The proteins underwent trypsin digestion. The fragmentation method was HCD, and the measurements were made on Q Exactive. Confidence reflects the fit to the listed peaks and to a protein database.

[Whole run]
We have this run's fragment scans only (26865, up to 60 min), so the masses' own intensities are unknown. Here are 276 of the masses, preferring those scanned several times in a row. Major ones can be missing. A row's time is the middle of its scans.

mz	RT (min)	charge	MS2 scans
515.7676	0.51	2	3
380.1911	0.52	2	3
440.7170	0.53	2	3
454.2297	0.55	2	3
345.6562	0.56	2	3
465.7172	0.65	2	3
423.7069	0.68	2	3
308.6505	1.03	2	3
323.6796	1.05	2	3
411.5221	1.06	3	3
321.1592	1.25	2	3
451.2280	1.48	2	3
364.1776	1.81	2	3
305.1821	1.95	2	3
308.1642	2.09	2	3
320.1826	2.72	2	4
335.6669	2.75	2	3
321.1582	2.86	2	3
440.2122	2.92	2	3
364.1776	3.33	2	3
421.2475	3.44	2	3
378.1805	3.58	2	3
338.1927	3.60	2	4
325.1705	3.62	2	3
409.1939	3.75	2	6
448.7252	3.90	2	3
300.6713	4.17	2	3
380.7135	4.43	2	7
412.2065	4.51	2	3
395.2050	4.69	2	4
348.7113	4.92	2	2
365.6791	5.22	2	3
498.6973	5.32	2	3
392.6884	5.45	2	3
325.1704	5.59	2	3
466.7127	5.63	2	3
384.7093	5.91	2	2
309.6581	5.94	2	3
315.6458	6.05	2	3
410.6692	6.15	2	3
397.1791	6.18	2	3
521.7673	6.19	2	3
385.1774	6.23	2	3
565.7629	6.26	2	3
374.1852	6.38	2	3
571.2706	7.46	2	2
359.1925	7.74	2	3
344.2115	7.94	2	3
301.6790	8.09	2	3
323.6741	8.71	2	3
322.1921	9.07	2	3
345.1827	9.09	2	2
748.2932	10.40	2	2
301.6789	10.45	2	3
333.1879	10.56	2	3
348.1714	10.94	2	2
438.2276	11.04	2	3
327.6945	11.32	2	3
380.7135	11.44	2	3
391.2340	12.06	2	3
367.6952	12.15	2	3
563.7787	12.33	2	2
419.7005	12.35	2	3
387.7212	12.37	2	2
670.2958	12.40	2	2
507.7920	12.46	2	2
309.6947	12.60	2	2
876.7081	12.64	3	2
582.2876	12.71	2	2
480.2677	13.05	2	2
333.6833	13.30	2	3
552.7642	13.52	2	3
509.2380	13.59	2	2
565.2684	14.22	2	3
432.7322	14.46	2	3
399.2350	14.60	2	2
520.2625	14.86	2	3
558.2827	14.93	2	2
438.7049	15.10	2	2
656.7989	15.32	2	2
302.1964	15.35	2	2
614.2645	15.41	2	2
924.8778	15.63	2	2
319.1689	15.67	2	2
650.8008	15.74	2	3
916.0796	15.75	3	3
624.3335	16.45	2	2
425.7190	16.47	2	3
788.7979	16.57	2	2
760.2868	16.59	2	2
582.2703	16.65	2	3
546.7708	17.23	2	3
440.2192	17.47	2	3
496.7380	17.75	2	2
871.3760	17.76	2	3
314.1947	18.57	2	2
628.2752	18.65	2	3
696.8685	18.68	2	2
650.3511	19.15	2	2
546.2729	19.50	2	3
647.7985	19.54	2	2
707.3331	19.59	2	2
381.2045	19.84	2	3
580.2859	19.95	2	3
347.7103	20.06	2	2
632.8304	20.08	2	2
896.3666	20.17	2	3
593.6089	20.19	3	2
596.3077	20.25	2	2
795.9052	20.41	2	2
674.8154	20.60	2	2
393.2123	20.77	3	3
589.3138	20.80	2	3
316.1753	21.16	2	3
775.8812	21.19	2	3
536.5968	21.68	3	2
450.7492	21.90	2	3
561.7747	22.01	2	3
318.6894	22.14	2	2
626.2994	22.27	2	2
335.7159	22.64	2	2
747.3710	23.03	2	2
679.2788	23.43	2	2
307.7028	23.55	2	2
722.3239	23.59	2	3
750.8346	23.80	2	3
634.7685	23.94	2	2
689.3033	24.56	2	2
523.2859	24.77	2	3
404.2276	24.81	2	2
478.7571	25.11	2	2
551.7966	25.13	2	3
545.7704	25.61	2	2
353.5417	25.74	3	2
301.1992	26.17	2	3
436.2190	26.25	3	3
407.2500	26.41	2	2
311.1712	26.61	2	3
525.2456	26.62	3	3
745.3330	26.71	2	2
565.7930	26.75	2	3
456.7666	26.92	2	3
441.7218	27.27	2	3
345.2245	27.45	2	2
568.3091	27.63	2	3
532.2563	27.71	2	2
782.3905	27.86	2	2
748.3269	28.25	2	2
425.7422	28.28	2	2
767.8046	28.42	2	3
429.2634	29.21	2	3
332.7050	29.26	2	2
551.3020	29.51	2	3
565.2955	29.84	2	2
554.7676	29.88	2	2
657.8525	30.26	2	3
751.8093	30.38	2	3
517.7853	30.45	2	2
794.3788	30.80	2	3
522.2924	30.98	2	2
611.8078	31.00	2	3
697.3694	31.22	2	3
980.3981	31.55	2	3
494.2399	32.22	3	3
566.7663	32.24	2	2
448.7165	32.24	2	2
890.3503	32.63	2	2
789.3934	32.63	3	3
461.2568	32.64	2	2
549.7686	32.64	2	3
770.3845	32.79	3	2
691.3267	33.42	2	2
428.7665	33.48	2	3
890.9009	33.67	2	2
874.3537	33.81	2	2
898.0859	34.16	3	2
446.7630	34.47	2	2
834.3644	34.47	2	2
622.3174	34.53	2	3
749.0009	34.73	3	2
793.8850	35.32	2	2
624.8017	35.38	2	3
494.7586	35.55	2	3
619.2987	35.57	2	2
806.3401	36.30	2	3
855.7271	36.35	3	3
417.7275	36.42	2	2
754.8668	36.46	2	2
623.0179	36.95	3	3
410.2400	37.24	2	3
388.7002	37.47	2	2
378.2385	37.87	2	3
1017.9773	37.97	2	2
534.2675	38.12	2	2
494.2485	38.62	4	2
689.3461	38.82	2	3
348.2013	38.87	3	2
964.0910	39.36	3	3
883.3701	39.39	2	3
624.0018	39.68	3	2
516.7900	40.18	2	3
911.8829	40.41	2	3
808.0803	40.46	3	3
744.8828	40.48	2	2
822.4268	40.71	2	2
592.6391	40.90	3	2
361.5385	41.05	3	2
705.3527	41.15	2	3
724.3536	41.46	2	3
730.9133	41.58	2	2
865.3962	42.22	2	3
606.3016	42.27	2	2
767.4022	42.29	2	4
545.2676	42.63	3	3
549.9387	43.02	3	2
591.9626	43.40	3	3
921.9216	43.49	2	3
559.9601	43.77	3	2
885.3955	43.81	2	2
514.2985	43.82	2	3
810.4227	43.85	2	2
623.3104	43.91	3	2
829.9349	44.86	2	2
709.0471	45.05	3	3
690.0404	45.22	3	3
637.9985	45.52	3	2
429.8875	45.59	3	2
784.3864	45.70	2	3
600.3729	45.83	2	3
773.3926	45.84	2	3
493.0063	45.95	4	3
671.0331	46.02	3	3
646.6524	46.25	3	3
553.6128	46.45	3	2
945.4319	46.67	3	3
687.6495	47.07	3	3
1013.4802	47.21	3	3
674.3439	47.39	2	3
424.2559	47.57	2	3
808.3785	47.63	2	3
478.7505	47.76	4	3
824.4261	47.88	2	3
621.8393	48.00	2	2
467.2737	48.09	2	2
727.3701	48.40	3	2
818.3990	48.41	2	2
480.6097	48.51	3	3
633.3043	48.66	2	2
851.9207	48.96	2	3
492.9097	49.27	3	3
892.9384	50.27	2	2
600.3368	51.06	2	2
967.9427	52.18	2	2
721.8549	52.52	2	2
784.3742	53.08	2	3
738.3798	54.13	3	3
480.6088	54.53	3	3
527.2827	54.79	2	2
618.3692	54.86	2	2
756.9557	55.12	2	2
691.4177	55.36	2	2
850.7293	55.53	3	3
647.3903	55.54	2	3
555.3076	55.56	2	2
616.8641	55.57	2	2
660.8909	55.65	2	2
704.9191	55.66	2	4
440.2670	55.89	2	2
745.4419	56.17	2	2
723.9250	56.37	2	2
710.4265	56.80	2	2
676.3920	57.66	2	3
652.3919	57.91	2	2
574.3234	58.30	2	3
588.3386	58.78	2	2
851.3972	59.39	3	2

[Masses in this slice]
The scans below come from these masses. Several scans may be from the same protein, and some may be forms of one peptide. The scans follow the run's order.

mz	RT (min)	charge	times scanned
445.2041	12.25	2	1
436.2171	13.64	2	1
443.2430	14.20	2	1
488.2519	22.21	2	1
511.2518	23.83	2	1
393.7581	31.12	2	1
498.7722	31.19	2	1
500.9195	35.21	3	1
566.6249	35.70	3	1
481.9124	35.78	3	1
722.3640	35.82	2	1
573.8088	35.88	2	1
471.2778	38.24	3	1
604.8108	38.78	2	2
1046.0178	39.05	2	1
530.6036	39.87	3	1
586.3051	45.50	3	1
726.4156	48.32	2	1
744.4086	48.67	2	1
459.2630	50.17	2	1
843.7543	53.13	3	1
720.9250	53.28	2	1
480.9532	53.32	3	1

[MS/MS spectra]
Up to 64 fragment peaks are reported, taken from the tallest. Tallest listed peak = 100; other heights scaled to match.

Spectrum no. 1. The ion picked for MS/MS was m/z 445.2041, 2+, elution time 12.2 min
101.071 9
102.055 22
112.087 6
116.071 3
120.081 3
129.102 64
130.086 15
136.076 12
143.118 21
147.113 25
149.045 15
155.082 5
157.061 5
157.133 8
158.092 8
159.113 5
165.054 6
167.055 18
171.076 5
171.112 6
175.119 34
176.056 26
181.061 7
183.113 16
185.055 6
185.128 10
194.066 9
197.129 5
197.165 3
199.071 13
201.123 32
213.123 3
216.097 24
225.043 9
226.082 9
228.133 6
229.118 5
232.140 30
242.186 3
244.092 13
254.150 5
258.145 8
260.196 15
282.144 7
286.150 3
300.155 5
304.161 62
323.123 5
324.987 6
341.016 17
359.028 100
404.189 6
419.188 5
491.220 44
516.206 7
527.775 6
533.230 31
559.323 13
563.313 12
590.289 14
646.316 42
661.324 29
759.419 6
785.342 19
Best hit: NELNDER, almost certain
Peaks accounted for: 102.055 is immonium E | 112.087 is immonium R-NH3 | 158.092 is y1-NH3+ | 175.119 is y1+ | 216.097 is a2+ | 226.082 is b2-H2O+ | 244.092 is b2+ | 286.150 is y2-H2O+ | 304.161 is y2+ | 419.188 is y3+ | 516.206 is y4-NH3+ | 533.230 is y4+ | 646.316 is y5+

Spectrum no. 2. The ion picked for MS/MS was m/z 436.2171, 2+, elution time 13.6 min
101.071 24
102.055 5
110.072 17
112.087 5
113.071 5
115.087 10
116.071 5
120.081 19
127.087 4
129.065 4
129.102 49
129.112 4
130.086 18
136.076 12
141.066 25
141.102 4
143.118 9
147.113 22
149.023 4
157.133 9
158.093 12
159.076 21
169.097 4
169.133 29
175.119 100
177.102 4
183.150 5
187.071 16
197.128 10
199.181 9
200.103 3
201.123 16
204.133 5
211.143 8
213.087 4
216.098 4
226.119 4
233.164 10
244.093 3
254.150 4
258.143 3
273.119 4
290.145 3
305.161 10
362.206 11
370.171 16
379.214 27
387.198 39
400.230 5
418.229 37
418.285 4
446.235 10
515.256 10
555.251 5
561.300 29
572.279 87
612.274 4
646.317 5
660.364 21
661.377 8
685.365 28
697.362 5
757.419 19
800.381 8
Best hit: ADIGQPDR, almost certain
Peaks accounted for: 101.071 is immonium Q | 112.087 is immonium R-NH3 | 129.112 is immonium R | 158.093 is y1-NH3+ | 159.076 is a2+ | 175.119 is y1+ | 187.071 is b2+ | 273.119 is y2-NH3+ | 290.145 is y2+ | 370.171 is y3-NH3+ | 387.198 is y3+ | 515.256 is y4+ | 555.251 is y5-NH3+ | 572.279 is y5+ | 685.365 is y6+ | 800.381 is y7+

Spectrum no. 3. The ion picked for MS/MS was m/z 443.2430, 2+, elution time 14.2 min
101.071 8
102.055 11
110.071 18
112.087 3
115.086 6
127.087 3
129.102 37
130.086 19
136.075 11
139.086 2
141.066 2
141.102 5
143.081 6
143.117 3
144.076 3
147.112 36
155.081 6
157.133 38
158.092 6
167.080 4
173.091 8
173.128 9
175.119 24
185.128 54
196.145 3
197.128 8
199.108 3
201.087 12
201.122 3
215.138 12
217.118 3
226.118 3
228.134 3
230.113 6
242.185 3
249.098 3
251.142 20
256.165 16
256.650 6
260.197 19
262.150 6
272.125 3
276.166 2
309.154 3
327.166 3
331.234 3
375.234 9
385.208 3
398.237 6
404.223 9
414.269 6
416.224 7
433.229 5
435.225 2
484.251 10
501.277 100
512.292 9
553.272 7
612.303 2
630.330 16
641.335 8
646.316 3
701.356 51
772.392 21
Best hit: LAAEPGATR, almost certain
Peaks accounted for: 102.055 is immonium E | 112.087 is immonium R-NH3 | 115.086 is int AA-CO | 127.087 is int PG-CO | 143.081 is int AA | 155.081 is int PG | 157.133 is a2+ | 158.092 is y1-NH3+ | 173.091 is int AT | 175.119 is y1+ | 185.128 is b2+ | 201.087 is int AE | 226.118 is int PGA | 230.113 is int GAT | 251.142 is y5++ | 256.165 is b3+ | 272.125 is int AAE | 276.166 is y2+ | 327.166 is int PGAT | 385.208 is b4+ | 404.223 is y4+ | 484.251 is y5-NH3+ | 501.277 is y5+ | 612.303 is y6-H2O+ | 701.356 is y7+ | 772.392 is y8+

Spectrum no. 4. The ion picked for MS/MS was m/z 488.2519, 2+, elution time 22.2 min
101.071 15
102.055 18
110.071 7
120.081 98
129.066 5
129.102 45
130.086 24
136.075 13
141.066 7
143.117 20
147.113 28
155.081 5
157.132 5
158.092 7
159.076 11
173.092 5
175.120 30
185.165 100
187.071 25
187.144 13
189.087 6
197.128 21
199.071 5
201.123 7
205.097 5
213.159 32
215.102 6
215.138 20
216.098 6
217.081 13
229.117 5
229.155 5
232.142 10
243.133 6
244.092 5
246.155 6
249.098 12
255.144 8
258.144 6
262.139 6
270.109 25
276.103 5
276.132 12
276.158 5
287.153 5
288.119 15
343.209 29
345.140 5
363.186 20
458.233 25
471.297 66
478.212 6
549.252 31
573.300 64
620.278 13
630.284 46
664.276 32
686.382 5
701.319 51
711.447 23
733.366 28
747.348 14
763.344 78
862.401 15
Best hit: LVVDADTDK, almost certain
Peaks accounted for: 129.102 is y1-H2O+ | 130.086 is y1-NH3+ | 147.113 is y1+ | 185.165 is a2+ | 213.159 is b2+ | 262.139 is y2+ | 270.109 is int ADT-H2O | 288.119 is int ADT | 363.186 is y3+ | 478.212 is y4+ | 549.252 is y5+ | 664.276 is y6+ | 763.344 is y7+ | 862.401 is y8+

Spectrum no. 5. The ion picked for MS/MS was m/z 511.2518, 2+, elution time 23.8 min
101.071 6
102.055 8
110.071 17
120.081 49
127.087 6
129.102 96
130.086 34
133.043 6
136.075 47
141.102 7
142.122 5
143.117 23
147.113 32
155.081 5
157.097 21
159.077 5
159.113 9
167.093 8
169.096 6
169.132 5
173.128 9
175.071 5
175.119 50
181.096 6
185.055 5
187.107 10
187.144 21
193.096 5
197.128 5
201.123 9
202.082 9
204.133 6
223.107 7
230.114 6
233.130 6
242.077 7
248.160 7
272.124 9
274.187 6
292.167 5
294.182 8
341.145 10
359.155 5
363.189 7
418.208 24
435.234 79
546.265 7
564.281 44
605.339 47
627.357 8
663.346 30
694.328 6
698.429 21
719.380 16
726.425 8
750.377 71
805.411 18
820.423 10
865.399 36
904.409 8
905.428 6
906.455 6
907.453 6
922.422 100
Best hit: VGDSVEPYR, almost certain
Peaks accounted for: 102.055 is immonium E | 129.102 is a2+ | 136.075 is immonium Y | 157.097 is b2+ | 159.113 is int SV-CO | 169.096 is int SV-H2O | 175.119 is y1+ | 187.107 is int SV | 272.124 is b3+ | 341.145 is b4-H2O+ | 359.155 is b4+ | 418.208 is y3-NH3+ | 435.234 is y3+ | 546.265 is y4-H2O+ | 564.281 is y4+ | 663.346 is y5+ | 750.377 is y6+ | 865.399 is y7+ | 904.409 is y8-H2O+ | 922.422 is y8+

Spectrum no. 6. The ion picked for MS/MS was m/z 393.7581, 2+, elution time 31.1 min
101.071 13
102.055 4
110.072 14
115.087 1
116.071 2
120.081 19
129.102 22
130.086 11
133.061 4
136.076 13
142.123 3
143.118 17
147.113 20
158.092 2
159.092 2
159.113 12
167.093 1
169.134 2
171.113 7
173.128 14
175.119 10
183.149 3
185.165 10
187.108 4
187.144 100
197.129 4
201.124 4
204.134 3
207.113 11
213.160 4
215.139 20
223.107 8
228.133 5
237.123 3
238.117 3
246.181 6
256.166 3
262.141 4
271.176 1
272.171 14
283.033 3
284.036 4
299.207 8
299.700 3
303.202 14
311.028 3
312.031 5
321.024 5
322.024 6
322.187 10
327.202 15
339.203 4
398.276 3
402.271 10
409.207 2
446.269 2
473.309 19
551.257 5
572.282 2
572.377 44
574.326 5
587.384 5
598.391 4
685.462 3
Best hit: TLVAVGVK, almost certain
Peaks accounted for: 129.102 is y1-H2O+ | 130.086 is y1-NH3+ | 143.118 is int VA-CO | 147.113 is y1+ | 171.113 is int VA | 185.165 is int LV-CO | 187.144 is a2+ | 197.129 is b2-H2O+ | 213.160 is int LV | 215.139 is b2+ | 228.133 is int AVG | 246.181 is y2+ | 256.166 is int VGV | 303.202 is y3+ | 327.202 is int VAVG | 402.271 is y4+ | 473.309 is y5+ | 572.377 is y6+ | 685.462 is y7+

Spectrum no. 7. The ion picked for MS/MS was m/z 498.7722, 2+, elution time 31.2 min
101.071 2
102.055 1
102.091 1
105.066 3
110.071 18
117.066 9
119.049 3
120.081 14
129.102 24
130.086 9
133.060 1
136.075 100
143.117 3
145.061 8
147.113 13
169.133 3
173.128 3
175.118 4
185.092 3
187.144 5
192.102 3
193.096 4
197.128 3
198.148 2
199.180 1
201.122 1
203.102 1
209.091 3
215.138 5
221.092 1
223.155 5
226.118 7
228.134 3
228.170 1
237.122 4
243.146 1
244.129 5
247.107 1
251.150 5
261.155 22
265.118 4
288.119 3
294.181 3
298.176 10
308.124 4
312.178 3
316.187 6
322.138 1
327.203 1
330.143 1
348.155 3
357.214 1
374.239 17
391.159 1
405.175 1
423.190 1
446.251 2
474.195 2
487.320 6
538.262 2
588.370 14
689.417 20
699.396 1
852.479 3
Best hit: SGYTTIINK, almost certain
Peaks accounted for: 117.066 is a2+ | 129.102 is y1-H2O+ | 130.086 is y1-NH3+ | 136.075 is immonium Y | 145.061 is b2+ | 147.113 is y1+ | 185.092 is int TT-H2O | 187.144 is int TI-CO | 193.096 is int GY-CO | 197.128 is int TI-H2O | 203.102 is int TT | 215.138 is int TI | 221.092 is int GY | 228.134 is int IN | 237.122 is int YT-CO | 243.146 is y2-H2O+ | 244.129 is y2-NH3+ | 247.107 is int YT-H2O | 261.155 is y2+ | 265.118 is int YT | 298.176 is int TTI-H2O | 308.124 is b3+ | 316.187 is int TTI | 322.138 is int GYT | 357.214 is y3-NH3+ | 374.239 is y3+ | 391.159 is b4-H2O+ | 423.190 is int GYTT | 446.251 is y8-H2O++ | 487.320 is y4+ | 588.370 is y5+ | 689.417 is y6+ | 852.479 is y7+

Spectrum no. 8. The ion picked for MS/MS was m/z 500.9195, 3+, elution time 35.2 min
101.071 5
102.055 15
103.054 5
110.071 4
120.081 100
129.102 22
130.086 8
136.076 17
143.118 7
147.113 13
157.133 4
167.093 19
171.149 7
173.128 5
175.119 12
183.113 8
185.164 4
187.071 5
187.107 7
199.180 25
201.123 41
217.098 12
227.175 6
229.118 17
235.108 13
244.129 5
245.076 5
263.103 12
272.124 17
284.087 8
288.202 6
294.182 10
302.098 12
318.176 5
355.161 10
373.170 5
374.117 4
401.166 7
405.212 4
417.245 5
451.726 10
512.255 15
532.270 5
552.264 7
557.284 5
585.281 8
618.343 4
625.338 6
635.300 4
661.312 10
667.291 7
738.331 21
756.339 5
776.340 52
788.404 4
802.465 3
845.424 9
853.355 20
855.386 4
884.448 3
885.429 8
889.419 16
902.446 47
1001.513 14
Best hit: VEGDVVGGYLH[Carbamidomethyl]GNK, more likely than not
Peaks accounted for: 102.055 is immonium E | 110.071 is immonium H | 129.102 is y1-H2O+ | 130.086 is y1-NH3+ | 136.076 is immonium Y | 147.113 is y1+ | 201.123 is a2+ | 229.118 is b2+ | 244.129 is y2-NH3+ | 272.124 is int GDV | 284.087 is int EGD-H2O | 302.098 is int EGD | 318.176 is y3+ | 373.170 is a4+ | 401.166 is b4+ | 451.726 is y8++ | 512.255 is y4+ | 625.338 is y5+ | 788.404 is y6+ | 845.424 is y7+ | 902.446 is y8+ | 1001.513 is y9+

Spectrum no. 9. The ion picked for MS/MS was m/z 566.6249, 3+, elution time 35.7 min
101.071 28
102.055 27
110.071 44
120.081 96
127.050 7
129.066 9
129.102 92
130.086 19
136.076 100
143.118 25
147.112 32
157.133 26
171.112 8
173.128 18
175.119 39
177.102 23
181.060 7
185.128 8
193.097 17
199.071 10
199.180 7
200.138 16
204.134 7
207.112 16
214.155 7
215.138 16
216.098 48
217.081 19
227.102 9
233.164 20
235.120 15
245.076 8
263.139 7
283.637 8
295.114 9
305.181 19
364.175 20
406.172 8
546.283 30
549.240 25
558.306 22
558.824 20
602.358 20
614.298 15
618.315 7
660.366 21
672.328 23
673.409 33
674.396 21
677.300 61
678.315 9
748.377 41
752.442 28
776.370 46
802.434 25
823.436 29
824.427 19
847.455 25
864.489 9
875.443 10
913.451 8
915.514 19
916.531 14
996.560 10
Best hit: YRNDQVVYNQLTGK, almost certain
Peaks accounted for: 101.071 is immonium Q | 129.102 is y1-H2O+ | 130.086 is y1-NH3+ | 136.076 is immonium Y | 147.112 is y1+ | 204.134 is y2+ | 305.181 is y3+ | 406.172 is int YNQ | 549.240 is b4+ | 660.366 is y6+ | 677.300 is b5+ | 748.377 is a6+ | 776.370 is b6+ | 823.436 is y7+ | 875.443 is b7+

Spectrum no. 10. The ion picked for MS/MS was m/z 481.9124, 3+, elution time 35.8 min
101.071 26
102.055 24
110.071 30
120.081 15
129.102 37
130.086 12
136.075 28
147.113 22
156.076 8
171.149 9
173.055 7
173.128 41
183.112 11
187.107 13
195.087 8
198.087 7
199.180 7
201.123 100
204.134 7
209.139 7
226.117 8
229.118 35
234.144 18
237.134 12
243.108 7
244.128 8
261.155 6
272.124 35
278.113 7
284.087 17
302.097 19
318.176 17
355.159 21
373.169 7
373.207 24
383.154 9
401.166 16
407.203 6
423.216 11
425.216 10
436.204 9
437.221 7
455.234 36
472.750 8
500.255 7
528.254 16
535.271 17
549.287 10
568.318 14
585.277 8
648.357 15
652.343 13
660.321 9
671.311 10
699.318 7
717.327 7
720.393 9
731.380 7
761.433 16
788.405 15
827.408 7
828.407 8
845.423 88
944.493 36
Best hit: VEGDVVGGYLHGNK, almost certain
Peaks accounted for: 102.055 is immonium E | 110.071 is immonium H | 129.102 is y1-H2O+ | 130.086 is y1-NH3+ | 136.075 is immonium Y | 147.113 is y1+ | 173.055 is int GD | 195.087 is int HG | 201.123 is a2+ | 229.118 is b2+ | 244.128 is y2-NH3+ | 261.155 is y2+ | 272.124 is int GDV | 278.113 is int GGY | 284.087 is int EGD-H2O | 302.097 is int EGD | 318.176 is y3+ | 373.169 is a4+ | 383.154 is b4-H2O+ | 401.166 is b4+ | 423.216 is y8++ | 437.221 is y4-H2O+ | 455.234 is y4+ | 472.750 is y9++ | 568.318 is y5+ | 731.380 is y6+ | 788.405 is y7+ | 845.423 is y8+ | 944.493 is y9+

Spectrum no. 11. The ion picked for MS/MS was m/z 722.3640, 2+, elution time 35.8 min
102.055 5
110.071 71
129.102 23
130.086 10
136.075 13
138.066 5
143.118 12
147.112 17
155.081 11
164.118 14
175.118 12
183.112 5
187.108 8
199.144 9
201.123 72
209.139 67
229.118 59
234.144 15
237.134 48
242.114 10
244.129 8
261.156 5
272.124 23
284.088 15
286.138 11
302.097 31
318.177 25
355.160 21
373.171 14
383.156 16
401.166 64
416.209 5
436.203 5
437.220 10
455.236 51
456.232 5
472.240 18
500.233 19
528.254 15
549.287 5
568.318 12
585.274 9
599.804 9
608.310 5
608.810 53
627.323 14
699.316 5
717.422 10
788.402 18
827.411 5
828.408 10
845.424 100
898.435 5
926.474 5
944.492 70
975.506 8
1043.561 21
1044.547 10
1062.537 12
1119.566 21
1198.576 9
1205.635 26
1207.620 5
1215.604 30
Same neutral mass as scan 10, in a different charge state and at about the same time. Recurring here: scan 10's y1+, y2+, y3+, y4+, y5+, y7+, y8+ and y9+.
Best hit: VEGDVVGGYLHGNK, almost certain
Peaks accounted for: 102.055 is immonium E | 110.071 is immonium H | 129.102 is y1-H2O+ | 130.086 is y1-NH3+ | 136.075 is immonium Y | 147.112 is y1+ | 199.144 is int VV | 201.123 is a2+ | 229.118 is b2+ | 244.129 is y2-NH3+ | 261.156 is y2+ | 272.124 is int GDV | 284.088 is int EGD-H2O | 286.138 is b3+ | 302.097 is int EGD | 318.177 is y3+ | 373.171 is a4+ | 383.156 is b4-H2O+ | 401.166 is b4+ | 455.236 is y4+ | 472.240 is a5+ | 500.233 is b5+ | 568.318 is y5+ | 608.310 is y12++ | 788.402 is y7+ | 845.424 is y8+ | 944.492 is y9+ | 1043.561 is y10+ | 1198.576 is y12-NH3+ | 1215.604 is y12+
Looks chimeric with: LDPGSEETQTLVR, charge 2, m/z 722.87; its peaks: 175.118 is y1+ | 717.422 is y6+ | 975.506 is y8+ | 1062.537 is y9+ | 1119.566 is y10+

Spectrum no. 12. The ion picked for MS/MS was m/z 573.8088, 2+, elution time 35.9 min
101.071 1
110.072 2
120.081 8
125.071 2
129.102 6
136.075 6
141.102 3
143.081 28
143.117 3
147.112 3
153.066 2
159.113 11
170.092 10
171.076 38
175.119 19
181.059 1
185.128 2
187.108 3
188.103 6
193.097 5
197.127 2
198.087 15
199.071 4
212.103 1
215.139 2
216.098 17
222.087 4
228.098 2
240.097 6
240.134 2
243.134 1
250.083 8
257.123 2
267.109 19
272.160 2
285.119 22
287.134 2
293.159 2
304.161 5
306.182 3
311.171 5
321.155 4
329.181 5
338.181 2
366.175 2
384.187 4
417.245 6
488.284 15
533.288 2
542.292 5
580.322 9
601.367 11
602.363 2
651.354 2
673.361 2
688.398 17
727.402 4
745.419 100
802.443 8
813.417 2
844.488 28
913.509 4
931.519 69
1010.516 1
Best hit: [Carbamidomethyl]-GTSVGTLAIDR, more likely than not
Peaks accounted for: 159.113 is int SV-CO | 175.119 is y1+ | 185.128 is int LA | 187.108 is int SV | 188.103 is a2+ | 197.127 is int TL-H2O | 198.087 is b2-H2O+ | 215.139 is int TL | 216.098 is b2+ | 272.160 is int GTL | 285.119 is b3-H2O+ | 384.187 is b4-H2O+ | 688.398 is y6+ | 727.402 is y7-H2O+ | 745.419 is y7+ | 844.488 is y8+ | 913.509 is y9-H2O+ | 931.519 is y9+

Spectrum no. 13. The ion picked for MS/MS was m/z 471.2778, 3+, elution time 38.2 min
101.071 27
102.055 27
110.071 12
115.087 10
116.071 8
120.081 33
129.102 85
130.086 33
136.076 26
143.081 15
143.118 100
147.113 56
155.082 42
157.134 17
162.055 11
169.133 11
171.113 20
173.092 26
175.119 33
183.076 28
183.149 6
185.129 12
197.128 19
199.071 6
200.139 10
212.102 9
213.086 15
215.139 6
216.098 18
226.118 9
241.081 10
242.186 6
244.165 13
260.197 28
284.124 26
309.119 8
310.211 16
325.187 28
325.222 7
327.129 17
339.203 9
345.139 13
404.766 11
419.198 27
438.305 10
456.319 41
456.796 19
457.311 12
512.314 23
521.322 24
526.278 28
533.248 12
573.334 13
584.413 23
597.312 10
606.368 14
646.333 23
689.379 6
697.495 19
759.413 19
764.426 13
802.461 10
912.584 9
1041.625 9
Best hit: EAGIESQIKPVLK, almost certain
Peaks accounted for: 101.071 is immonium Q | 102.055 is a1+ | 129.102 is y1-H2O+ | 130.086 is y1-NH3+ | 147.113 is y1+ | 173.092 is a2+ | 183.076 is b2-H2O+ | 242.186 is y2-H2O+ | 260.197 is y2+ | 310.211 is int PVL | 325.222 is int KPV | 327.129 is int ESQ-H2O | 345.139 is int ESQ | 404.766 is y7-NH3++ | 438.305 is y4-H2O+ | 456.319 is y4+ | 456.796 is y8++ | 512.314 is y9-H2O++ | 521.322 is y9++ | 584.413 is y5+ | 606.368 is y11++ | 697.495 is y6+ | 912.584 is y8+ | 1041.625 is y9+

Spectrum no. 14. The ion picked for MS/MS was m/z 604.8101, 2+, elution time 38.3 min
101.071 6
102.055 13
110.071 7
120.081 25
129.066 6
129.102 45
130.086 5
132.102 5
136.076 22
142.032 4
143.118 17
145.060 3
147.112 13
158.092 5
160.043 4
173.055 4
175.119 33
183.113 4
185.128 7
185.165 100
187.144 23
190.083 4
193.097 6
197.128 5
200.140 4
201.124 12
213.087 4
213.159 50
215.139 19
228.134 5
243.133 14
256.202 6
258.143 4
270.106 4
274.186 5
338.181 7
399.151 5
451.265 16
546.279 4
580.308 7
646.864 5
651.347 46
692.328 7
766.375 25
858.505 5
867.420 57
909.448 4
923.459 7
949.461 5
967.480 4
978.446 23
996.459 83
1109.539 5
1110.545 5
Best hit: VLETDAELYR, almost certain
Peaks accounted for: 102.055 is immonium E | 136.076 is immonium Y | 158.092 is y1-NH3+ | 175.119 is y1+ | 185.165 is a2+ | 213.159 is b2+ | 215.139 is int LE-CO | 243.133 is int LE | 338.181 is y2+ | 451.265 is y3+ | 580.308 is y4+ | 651.347 is y5+ | 766.375 is y6+ | 867.420 is y7+ | 978.446 is y8-H2O+ | 996.459 is y8+ | 1109.539 is y9+ | 1110.545 is y9+ M+1

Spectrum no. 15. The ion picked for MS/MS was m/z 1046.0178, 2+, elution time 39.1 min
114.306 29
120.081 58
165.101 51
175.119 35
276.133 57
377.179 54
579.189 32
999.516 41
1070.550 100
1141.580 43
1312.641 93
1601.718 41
Best hit: FQTLSSDGNAATDVSHATIR, highly likely
Peaks accounted for: 120.081 is immonium F | 175.119 is y1+ | 276.133 is b2+ | 377.179 is b3+ | 999.516 is y9+ | 1070.550 is y10+ | 1141.580 is y11+ | 1312.641 is y13+ | 1601.718 is y16+

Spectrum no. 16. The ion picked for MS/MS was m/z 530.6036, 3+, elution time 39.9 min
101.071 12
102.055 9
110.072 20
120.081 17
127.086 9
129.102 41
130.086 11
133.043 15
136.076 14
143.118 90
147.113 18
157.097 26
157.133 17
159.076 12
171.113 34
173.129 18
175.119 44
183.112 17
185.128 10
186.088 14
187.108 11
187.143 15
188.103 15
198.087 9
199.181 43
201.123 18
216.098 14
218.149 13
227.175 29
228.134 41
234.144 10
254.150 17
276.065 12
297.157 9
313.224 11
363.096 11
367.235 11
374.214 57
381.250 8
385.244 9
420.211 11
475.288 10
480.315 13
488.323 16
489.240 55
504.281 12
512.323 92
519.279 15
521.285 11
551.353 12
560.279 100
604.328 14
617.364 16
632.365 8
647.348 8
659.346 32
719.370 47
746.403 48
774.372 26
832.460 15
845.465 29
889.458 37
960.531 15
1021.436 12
Best hit: LLATVASC[Carbamidomethyl]DAVDAQR, almost certain
Peaks accounted for: 101.071 is immonium Q | 133.043 is immonium C(cam) | 175.119 is y1+ | 199.181 is a2+ | 227.175 is b2+ | 363.096 is int SC[Carbamidomethyl]D | 374.214 is y3+ | 381.250 is b4-H2O+ | 385.244 is int LATV | 480.315 is b5-H2O+ | 489.240 is y4+ | 551.353 is b6-H2O+ | 659.346 is y6+ | 774.372 is y7+ | 1021.436 is y9+

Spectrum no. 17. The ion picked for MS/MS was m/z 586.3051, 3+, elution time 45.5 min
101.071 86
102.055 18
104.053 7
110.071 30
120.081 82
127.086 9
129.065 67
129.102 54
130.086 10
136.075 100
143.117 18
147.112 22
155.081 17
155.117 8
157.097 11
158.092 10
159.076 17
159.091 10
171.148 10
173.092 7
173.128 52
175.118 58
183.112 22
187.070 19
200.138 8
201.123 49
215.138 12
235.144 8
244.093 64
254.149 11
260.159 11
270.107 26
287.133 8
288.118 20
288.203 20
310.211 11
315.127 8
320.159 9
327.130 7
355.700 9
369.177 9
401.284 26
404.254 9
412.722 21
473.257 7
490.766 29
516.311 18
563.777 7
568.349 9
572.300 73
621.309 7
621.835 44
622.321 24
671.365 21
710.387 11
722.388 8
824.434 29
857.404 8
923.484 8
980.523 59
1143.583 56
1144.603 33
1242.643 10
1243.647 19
Best hit: GADATVVYGVNH[Carbamidomethyl]DILR, highly likely
Peaks accounted for: 101.071 is a2+ | 110.071 is immonium H | 129.065 is b2+ | 129.102 is int GV-CO | 136.075 is immonium Y | 155.081 is int AT-H2O | 157.097 is int GV | 158.092 is y1-NH3+ | 159.076 is int AD-CO | 173.092 is int AT | 173.128 is int TV-CO | 175.118 is y1+ | 183.112 is int TV-H2O | 187.070 is int AD | 201.123 is int TV | 244.093 is b3+ | 270.107 is int DAT-H2O | 287.133 is a4+ | 288.118 is int DAT | 288.203 is y2+ | 315.127 is b4+ | 320.159 is int VYG | 355.700 is y5++ | 401.284 is y3+ | 412.722 is y6++ | 490.766 is y8++ | 516.311 is y4+ | 563.777 is y9-NH3++ | 572.300 is y9++ | 621.835 is y10++ | 671.365 is y11++ | 710.387 is y5+ | 824.434 is y6+ | 980.523 is y8+ | 1143.583 is y9+ | 1242.643 is y10+

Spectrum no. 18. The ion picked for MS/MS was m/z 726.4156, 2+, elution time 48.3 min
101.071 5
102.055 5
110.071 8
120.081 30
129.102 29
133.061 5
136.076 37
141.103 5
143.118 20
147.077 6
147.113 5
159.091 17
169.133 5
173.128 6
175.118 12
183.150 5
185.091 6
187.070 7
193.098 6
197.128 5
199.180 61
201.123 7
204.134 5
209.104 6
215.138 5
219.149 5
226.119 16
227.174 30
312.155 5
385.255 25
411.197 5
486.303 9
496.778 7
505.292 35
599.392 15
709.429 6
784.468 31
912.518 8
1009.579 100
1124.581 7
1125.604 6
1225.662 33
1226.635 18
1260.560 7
Best hit: LLTDPQGQLTPLR, almost certain
Peaks accounted for: 101.071 is immonium Q | 175.118 is y1+ | 197.128 is int LT-H2O | 199.180 is a2+ | 215.138 is int LT | 226.119 is int PQ | 227.174 is b2+ | 385.255 is y3+ | 411.197 is int PQGQ | 486.303 is y4+ | 496.778 is y9-NH3++ | 505.292 is y9++ | 599.392 is y5+ | 709.429 is y6-H2O+ | 784.468 is y7+ | 912.518 is y8+ | 1009.579 is y9+ | 1225.662 is y11+

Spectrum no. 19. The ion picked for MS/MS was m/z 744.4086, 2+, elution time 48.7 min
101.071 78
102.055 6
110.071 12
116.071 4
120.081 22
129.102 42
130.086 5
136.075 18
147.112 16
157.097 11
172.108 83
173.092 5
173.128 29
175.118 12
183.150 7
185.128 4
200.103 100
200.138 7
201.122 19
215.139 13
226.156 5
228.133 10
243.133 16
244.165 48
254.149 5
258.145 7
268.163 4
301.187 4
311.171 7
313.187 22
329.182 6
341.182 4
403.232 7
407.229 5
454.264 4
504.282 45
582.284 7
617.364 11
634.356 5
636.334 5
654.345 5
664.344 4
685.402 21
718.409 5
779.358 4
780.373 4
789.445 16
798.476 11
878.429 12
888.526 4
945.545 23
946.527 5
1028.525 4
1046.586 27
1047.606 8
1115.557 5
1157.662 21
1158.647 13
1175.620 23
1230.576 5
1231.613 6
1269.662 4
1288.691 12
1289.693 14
Best hit: [Carbamidomethyl]-AAIETGVATLPYPK, more likely than not
Peaks accounted for: 101.071 is a1+ | 102.055 is immonium E | 129.102 is y1-H2O+ | 130.086 is y1-NH3+ | 136.075 is immonium Y | 147.112 is y1+ | 157.097 is int GV | 172.108 is a2+ | 173.092 is int AT | 185.128 is int AI | 200.103 is b2+ | 215.139 is int TL | 226.156 is y2-H2O+ | 228.133 is int GVA | 243.133 is int IE | 244.165 is y2+ | 258.145 is int TGV | 313.187 is b3+ | 329.182 is int TGVA | 407.229 is y3+ | 504.282 is y4+ | 582.284 is b6-H2O+ | 617.364 is y5+ | 718.409 is y6+ | 789.445 is y7+ | 888.526 is y8+ | 945.545 is y9+ | 1046.586 is y10+ | 1175.620 is y11+ | 1288.691 is y12+ | 1289.693 is y12+ M+1

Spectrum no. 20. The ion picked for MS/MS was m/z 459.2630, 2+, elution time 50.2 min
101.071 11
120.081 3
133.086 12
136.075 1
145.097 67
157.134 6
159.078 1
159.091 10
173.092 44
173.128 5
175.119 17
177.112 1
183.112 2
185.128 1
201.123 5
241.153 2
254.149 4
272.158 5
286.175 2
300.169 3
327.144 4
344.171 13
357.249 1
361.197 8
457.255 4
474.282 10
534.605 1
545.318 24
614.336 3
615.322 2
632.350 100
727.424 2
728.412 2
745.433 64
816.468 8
Best hit: TAISALWR, almost certain
Peaks accounted for: 145.097 is a2+ | 157.134 is int AI-CO | 159.078 is int SA | 159.091 is immonium W | 173.092 is b2+ | 173.128 is int IS-CO | 175.119 is y1+ | 183.112 is int IS-H2O | 185.128 is int AI | 201.123 is int IS | 254.149 is int AIS-H2O | 272.158 is int AIS | 286.175 is b3+ | 300.169 is int LW | 344.171 is y2-NH3+ | 361.197 is y2+ | 457.255 is y3-NH3+ | 474.282 is y3+ | 545.318 is y4+ | 614.336 is y5-H2O+ | 615.322 is y5-NH3+ | 632.350 is y5+ | 727.424 is y6-H2O+ | 728.412 is y6-NH3+ | 745.433 is y6+ | 816.468 is y7+

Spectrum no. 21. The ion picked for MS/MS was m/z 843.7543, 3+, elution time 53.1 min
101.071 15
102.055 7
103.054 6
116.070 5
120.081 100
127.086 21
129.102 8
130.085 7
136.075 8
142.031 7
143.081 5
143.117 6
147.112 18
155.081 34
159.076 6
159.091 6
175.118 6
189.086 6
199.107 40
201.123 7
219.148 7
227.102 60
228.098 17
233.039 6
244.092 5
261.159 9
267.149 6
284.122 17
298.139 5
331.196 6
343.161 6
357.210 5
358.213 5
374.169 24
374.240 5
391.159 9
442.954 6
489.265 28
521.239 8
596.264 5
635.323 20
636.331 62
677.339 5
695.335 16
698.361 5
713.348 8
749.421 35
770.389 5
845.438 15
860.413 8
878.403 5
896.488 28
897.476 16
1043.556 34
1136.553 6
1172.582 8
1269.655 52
Best hit: STGIGDTVFVGPEPEFFIFDQVK, highly likely
Peaks accounted for: 101.071 is immonium Q | 102.055 is immonium E | 120.081 is immonium F | 127.086 is int GP-CO | 129.102 is y1-H2O+ | 130.085 is y1-NH3+ | 147.112 is y1+ | 155.081 is int GP | 159.076 is int TG | 189.086 is b2+ | 199.107 is int PE-CO | 201.123 is int TV | 227.102 is int PE | 228.098 is b3-H2O+ | 244.092 is int DQ | 261.159 is int FI | 284.122 is int GPE | 343.161 is int DQV | 357.210 is y3-NH3+ | 374.169 is int PEF | 374.240 is y3+ | 391.159 is int FDQ | 489.265 is y4+ | 521.239 is int PEFF | 635.323 is y10++ | 636.331 is y5+ | 713.348 is b8-H2O+ | 749.421 is y6+ | 860.413 is b9-H2O+ | 896.488 is y7+ | 1043.556 is y8+ | 1172.582 is y9+ | 1269.655 is y10+

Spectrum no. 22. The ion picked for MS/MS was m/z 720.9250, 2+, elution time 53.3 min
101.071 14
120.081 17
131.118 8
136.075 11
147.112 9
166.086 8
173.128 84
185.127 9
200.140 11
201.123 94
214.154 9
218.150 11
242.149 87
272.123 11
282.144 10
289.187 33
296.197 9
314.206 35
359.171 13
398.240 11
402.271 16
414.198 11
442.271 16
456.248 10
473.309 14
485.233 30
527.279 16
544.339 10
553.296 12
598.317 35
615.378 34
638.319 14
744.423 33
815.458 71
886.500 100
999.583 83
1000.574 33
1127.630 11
Best hit: SLLQLAAEAAALAAK, almost certain
Peaks accounted for: 101.071 is immonium Q | 147.112 is y1+ | 173.128 is a2+ | 185.127 is int LA | 200.140 is y2-H2O+ | 201.123 is b2+ | 214.154 is int LQ-CO | 218.150 is y2+ | 242.149 is int LQ | 272.123 is int AAE | 289.187 is y3+ | 296.197 is b3-H2O+ | 314.206 is b3+ | 402.271 is y4+ | 442.271 is b4+ | 473.309 is y5+ | 544.339 is y6+ | 615.378 is y7+ | 744.423 is y8+ | 815.458 is y9+ | 886.500 is y10+ | 999.583 is y11+ | 1127.630 is y12+

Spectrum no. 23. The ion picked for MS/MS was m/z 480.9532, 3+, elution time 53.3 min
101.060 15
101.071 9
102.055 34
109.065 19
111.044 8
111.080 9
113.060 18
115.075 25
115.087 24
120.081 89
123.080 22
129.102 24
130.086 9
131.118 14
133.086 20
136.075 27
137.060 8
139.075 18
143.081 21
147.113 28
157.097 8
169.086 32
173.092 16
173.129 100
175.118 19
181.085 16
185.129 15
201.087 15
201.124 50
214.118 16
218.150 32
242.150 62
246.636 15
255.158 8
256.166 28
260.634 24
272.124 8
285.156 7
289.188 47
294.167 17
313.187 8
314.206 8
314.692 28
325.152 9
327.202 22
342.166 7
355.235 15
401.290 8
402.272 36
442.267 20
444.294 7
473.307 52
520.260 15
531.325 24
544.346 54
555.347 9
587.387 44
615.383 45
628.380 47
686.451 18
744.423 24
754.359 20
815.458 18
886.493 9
Same neutral mass as scan 22, at another charge and at about the same time. The peaks in common include that scan's y3+, y4+, y5+, y6+, y7+, y8+, y9+ and y10+.
Best hit: SLLQLAAEAAALAAK, almost certain
Peaks accounted for: 101.071 is immonium Q | 102.055 is immonium E | 129.102 is y1-H2O+ | 130.086 is y1-NH3+ | 147.113 is y1+ | 173.129 is a2+ | 201.124 is b2+ | 214.118 is int AAA | 218.150 is y2+ | 256.166 is int LAA | 272.124 is int AAE | 289.188 is y3+ | 313.187 is int QLA | 314.206 is b3+ | 327.202 is int AAAL | 355.235 is int LLQ | 402.272 is y4+ | 442.267 is b4+ | 473.307 is y5+ | 544.346 is y6+ | 555.347 is b5+ | 615.383 is y7+ | 744.423 is y8+ | 815.458 is y9+ | 886.493 is y10+
Looks chimeric with: RHPEYAVSVLLR, charge 3, m/z 480.61; its peaks: 175.118 is y1+ | 294.167 is b2+ | 520.260 is b4+ | 587.387 is y5+ | 686.451 is y6+ | 754.359 is b6+

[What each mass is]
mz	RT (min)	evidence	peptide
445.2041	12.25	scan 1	NELNDER
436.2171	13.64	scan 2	ADIGQPDR
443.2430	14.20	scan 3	LAAEPGATR
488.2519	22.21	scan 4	LVVDADTDK
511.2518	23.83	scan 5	VGDSVEPYR
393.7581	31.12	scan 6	TLVAVGVK
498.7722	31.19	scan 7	SGYTTIINK
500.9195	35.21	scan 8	VEGDVVGGYLH[Carbamidomethyl]GNK (uncertain)
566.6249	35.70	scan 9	YRNDQVVYNQLTGK
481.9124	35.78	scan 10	VEGDVVGGYLHGNK
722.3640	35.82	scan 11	VEGDVVGGYLHGNK
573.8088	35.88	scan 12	[Carbamidomethyl]-GTSVGTLAIDR (uncertain)
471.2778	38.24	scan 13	EAGIESQIKPVLK
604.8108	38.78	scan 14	VLETDAELYR
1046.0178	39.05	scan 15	FQTLSSDGNAATDVSHATIR
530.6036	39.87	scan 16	LLATVASC[Carbamidomethyl]DAVDAQR
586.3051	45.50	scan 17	GADATVVYGVNH[Carbamidomethyl]DILR
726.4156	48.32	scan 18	LLTDPQGQLTPLR
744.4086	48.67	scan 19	[Carbamidomethyl]-AAIETGVATLPYPK (uncertain)
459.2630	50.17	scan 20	TAISALWR
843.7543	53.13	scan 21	STGIGDTVFVGPEPEFFIFDQVK
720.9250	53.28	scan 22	SLLQLAAEAAALAAK
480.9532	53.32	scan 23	SLLQLAAEAAALAAK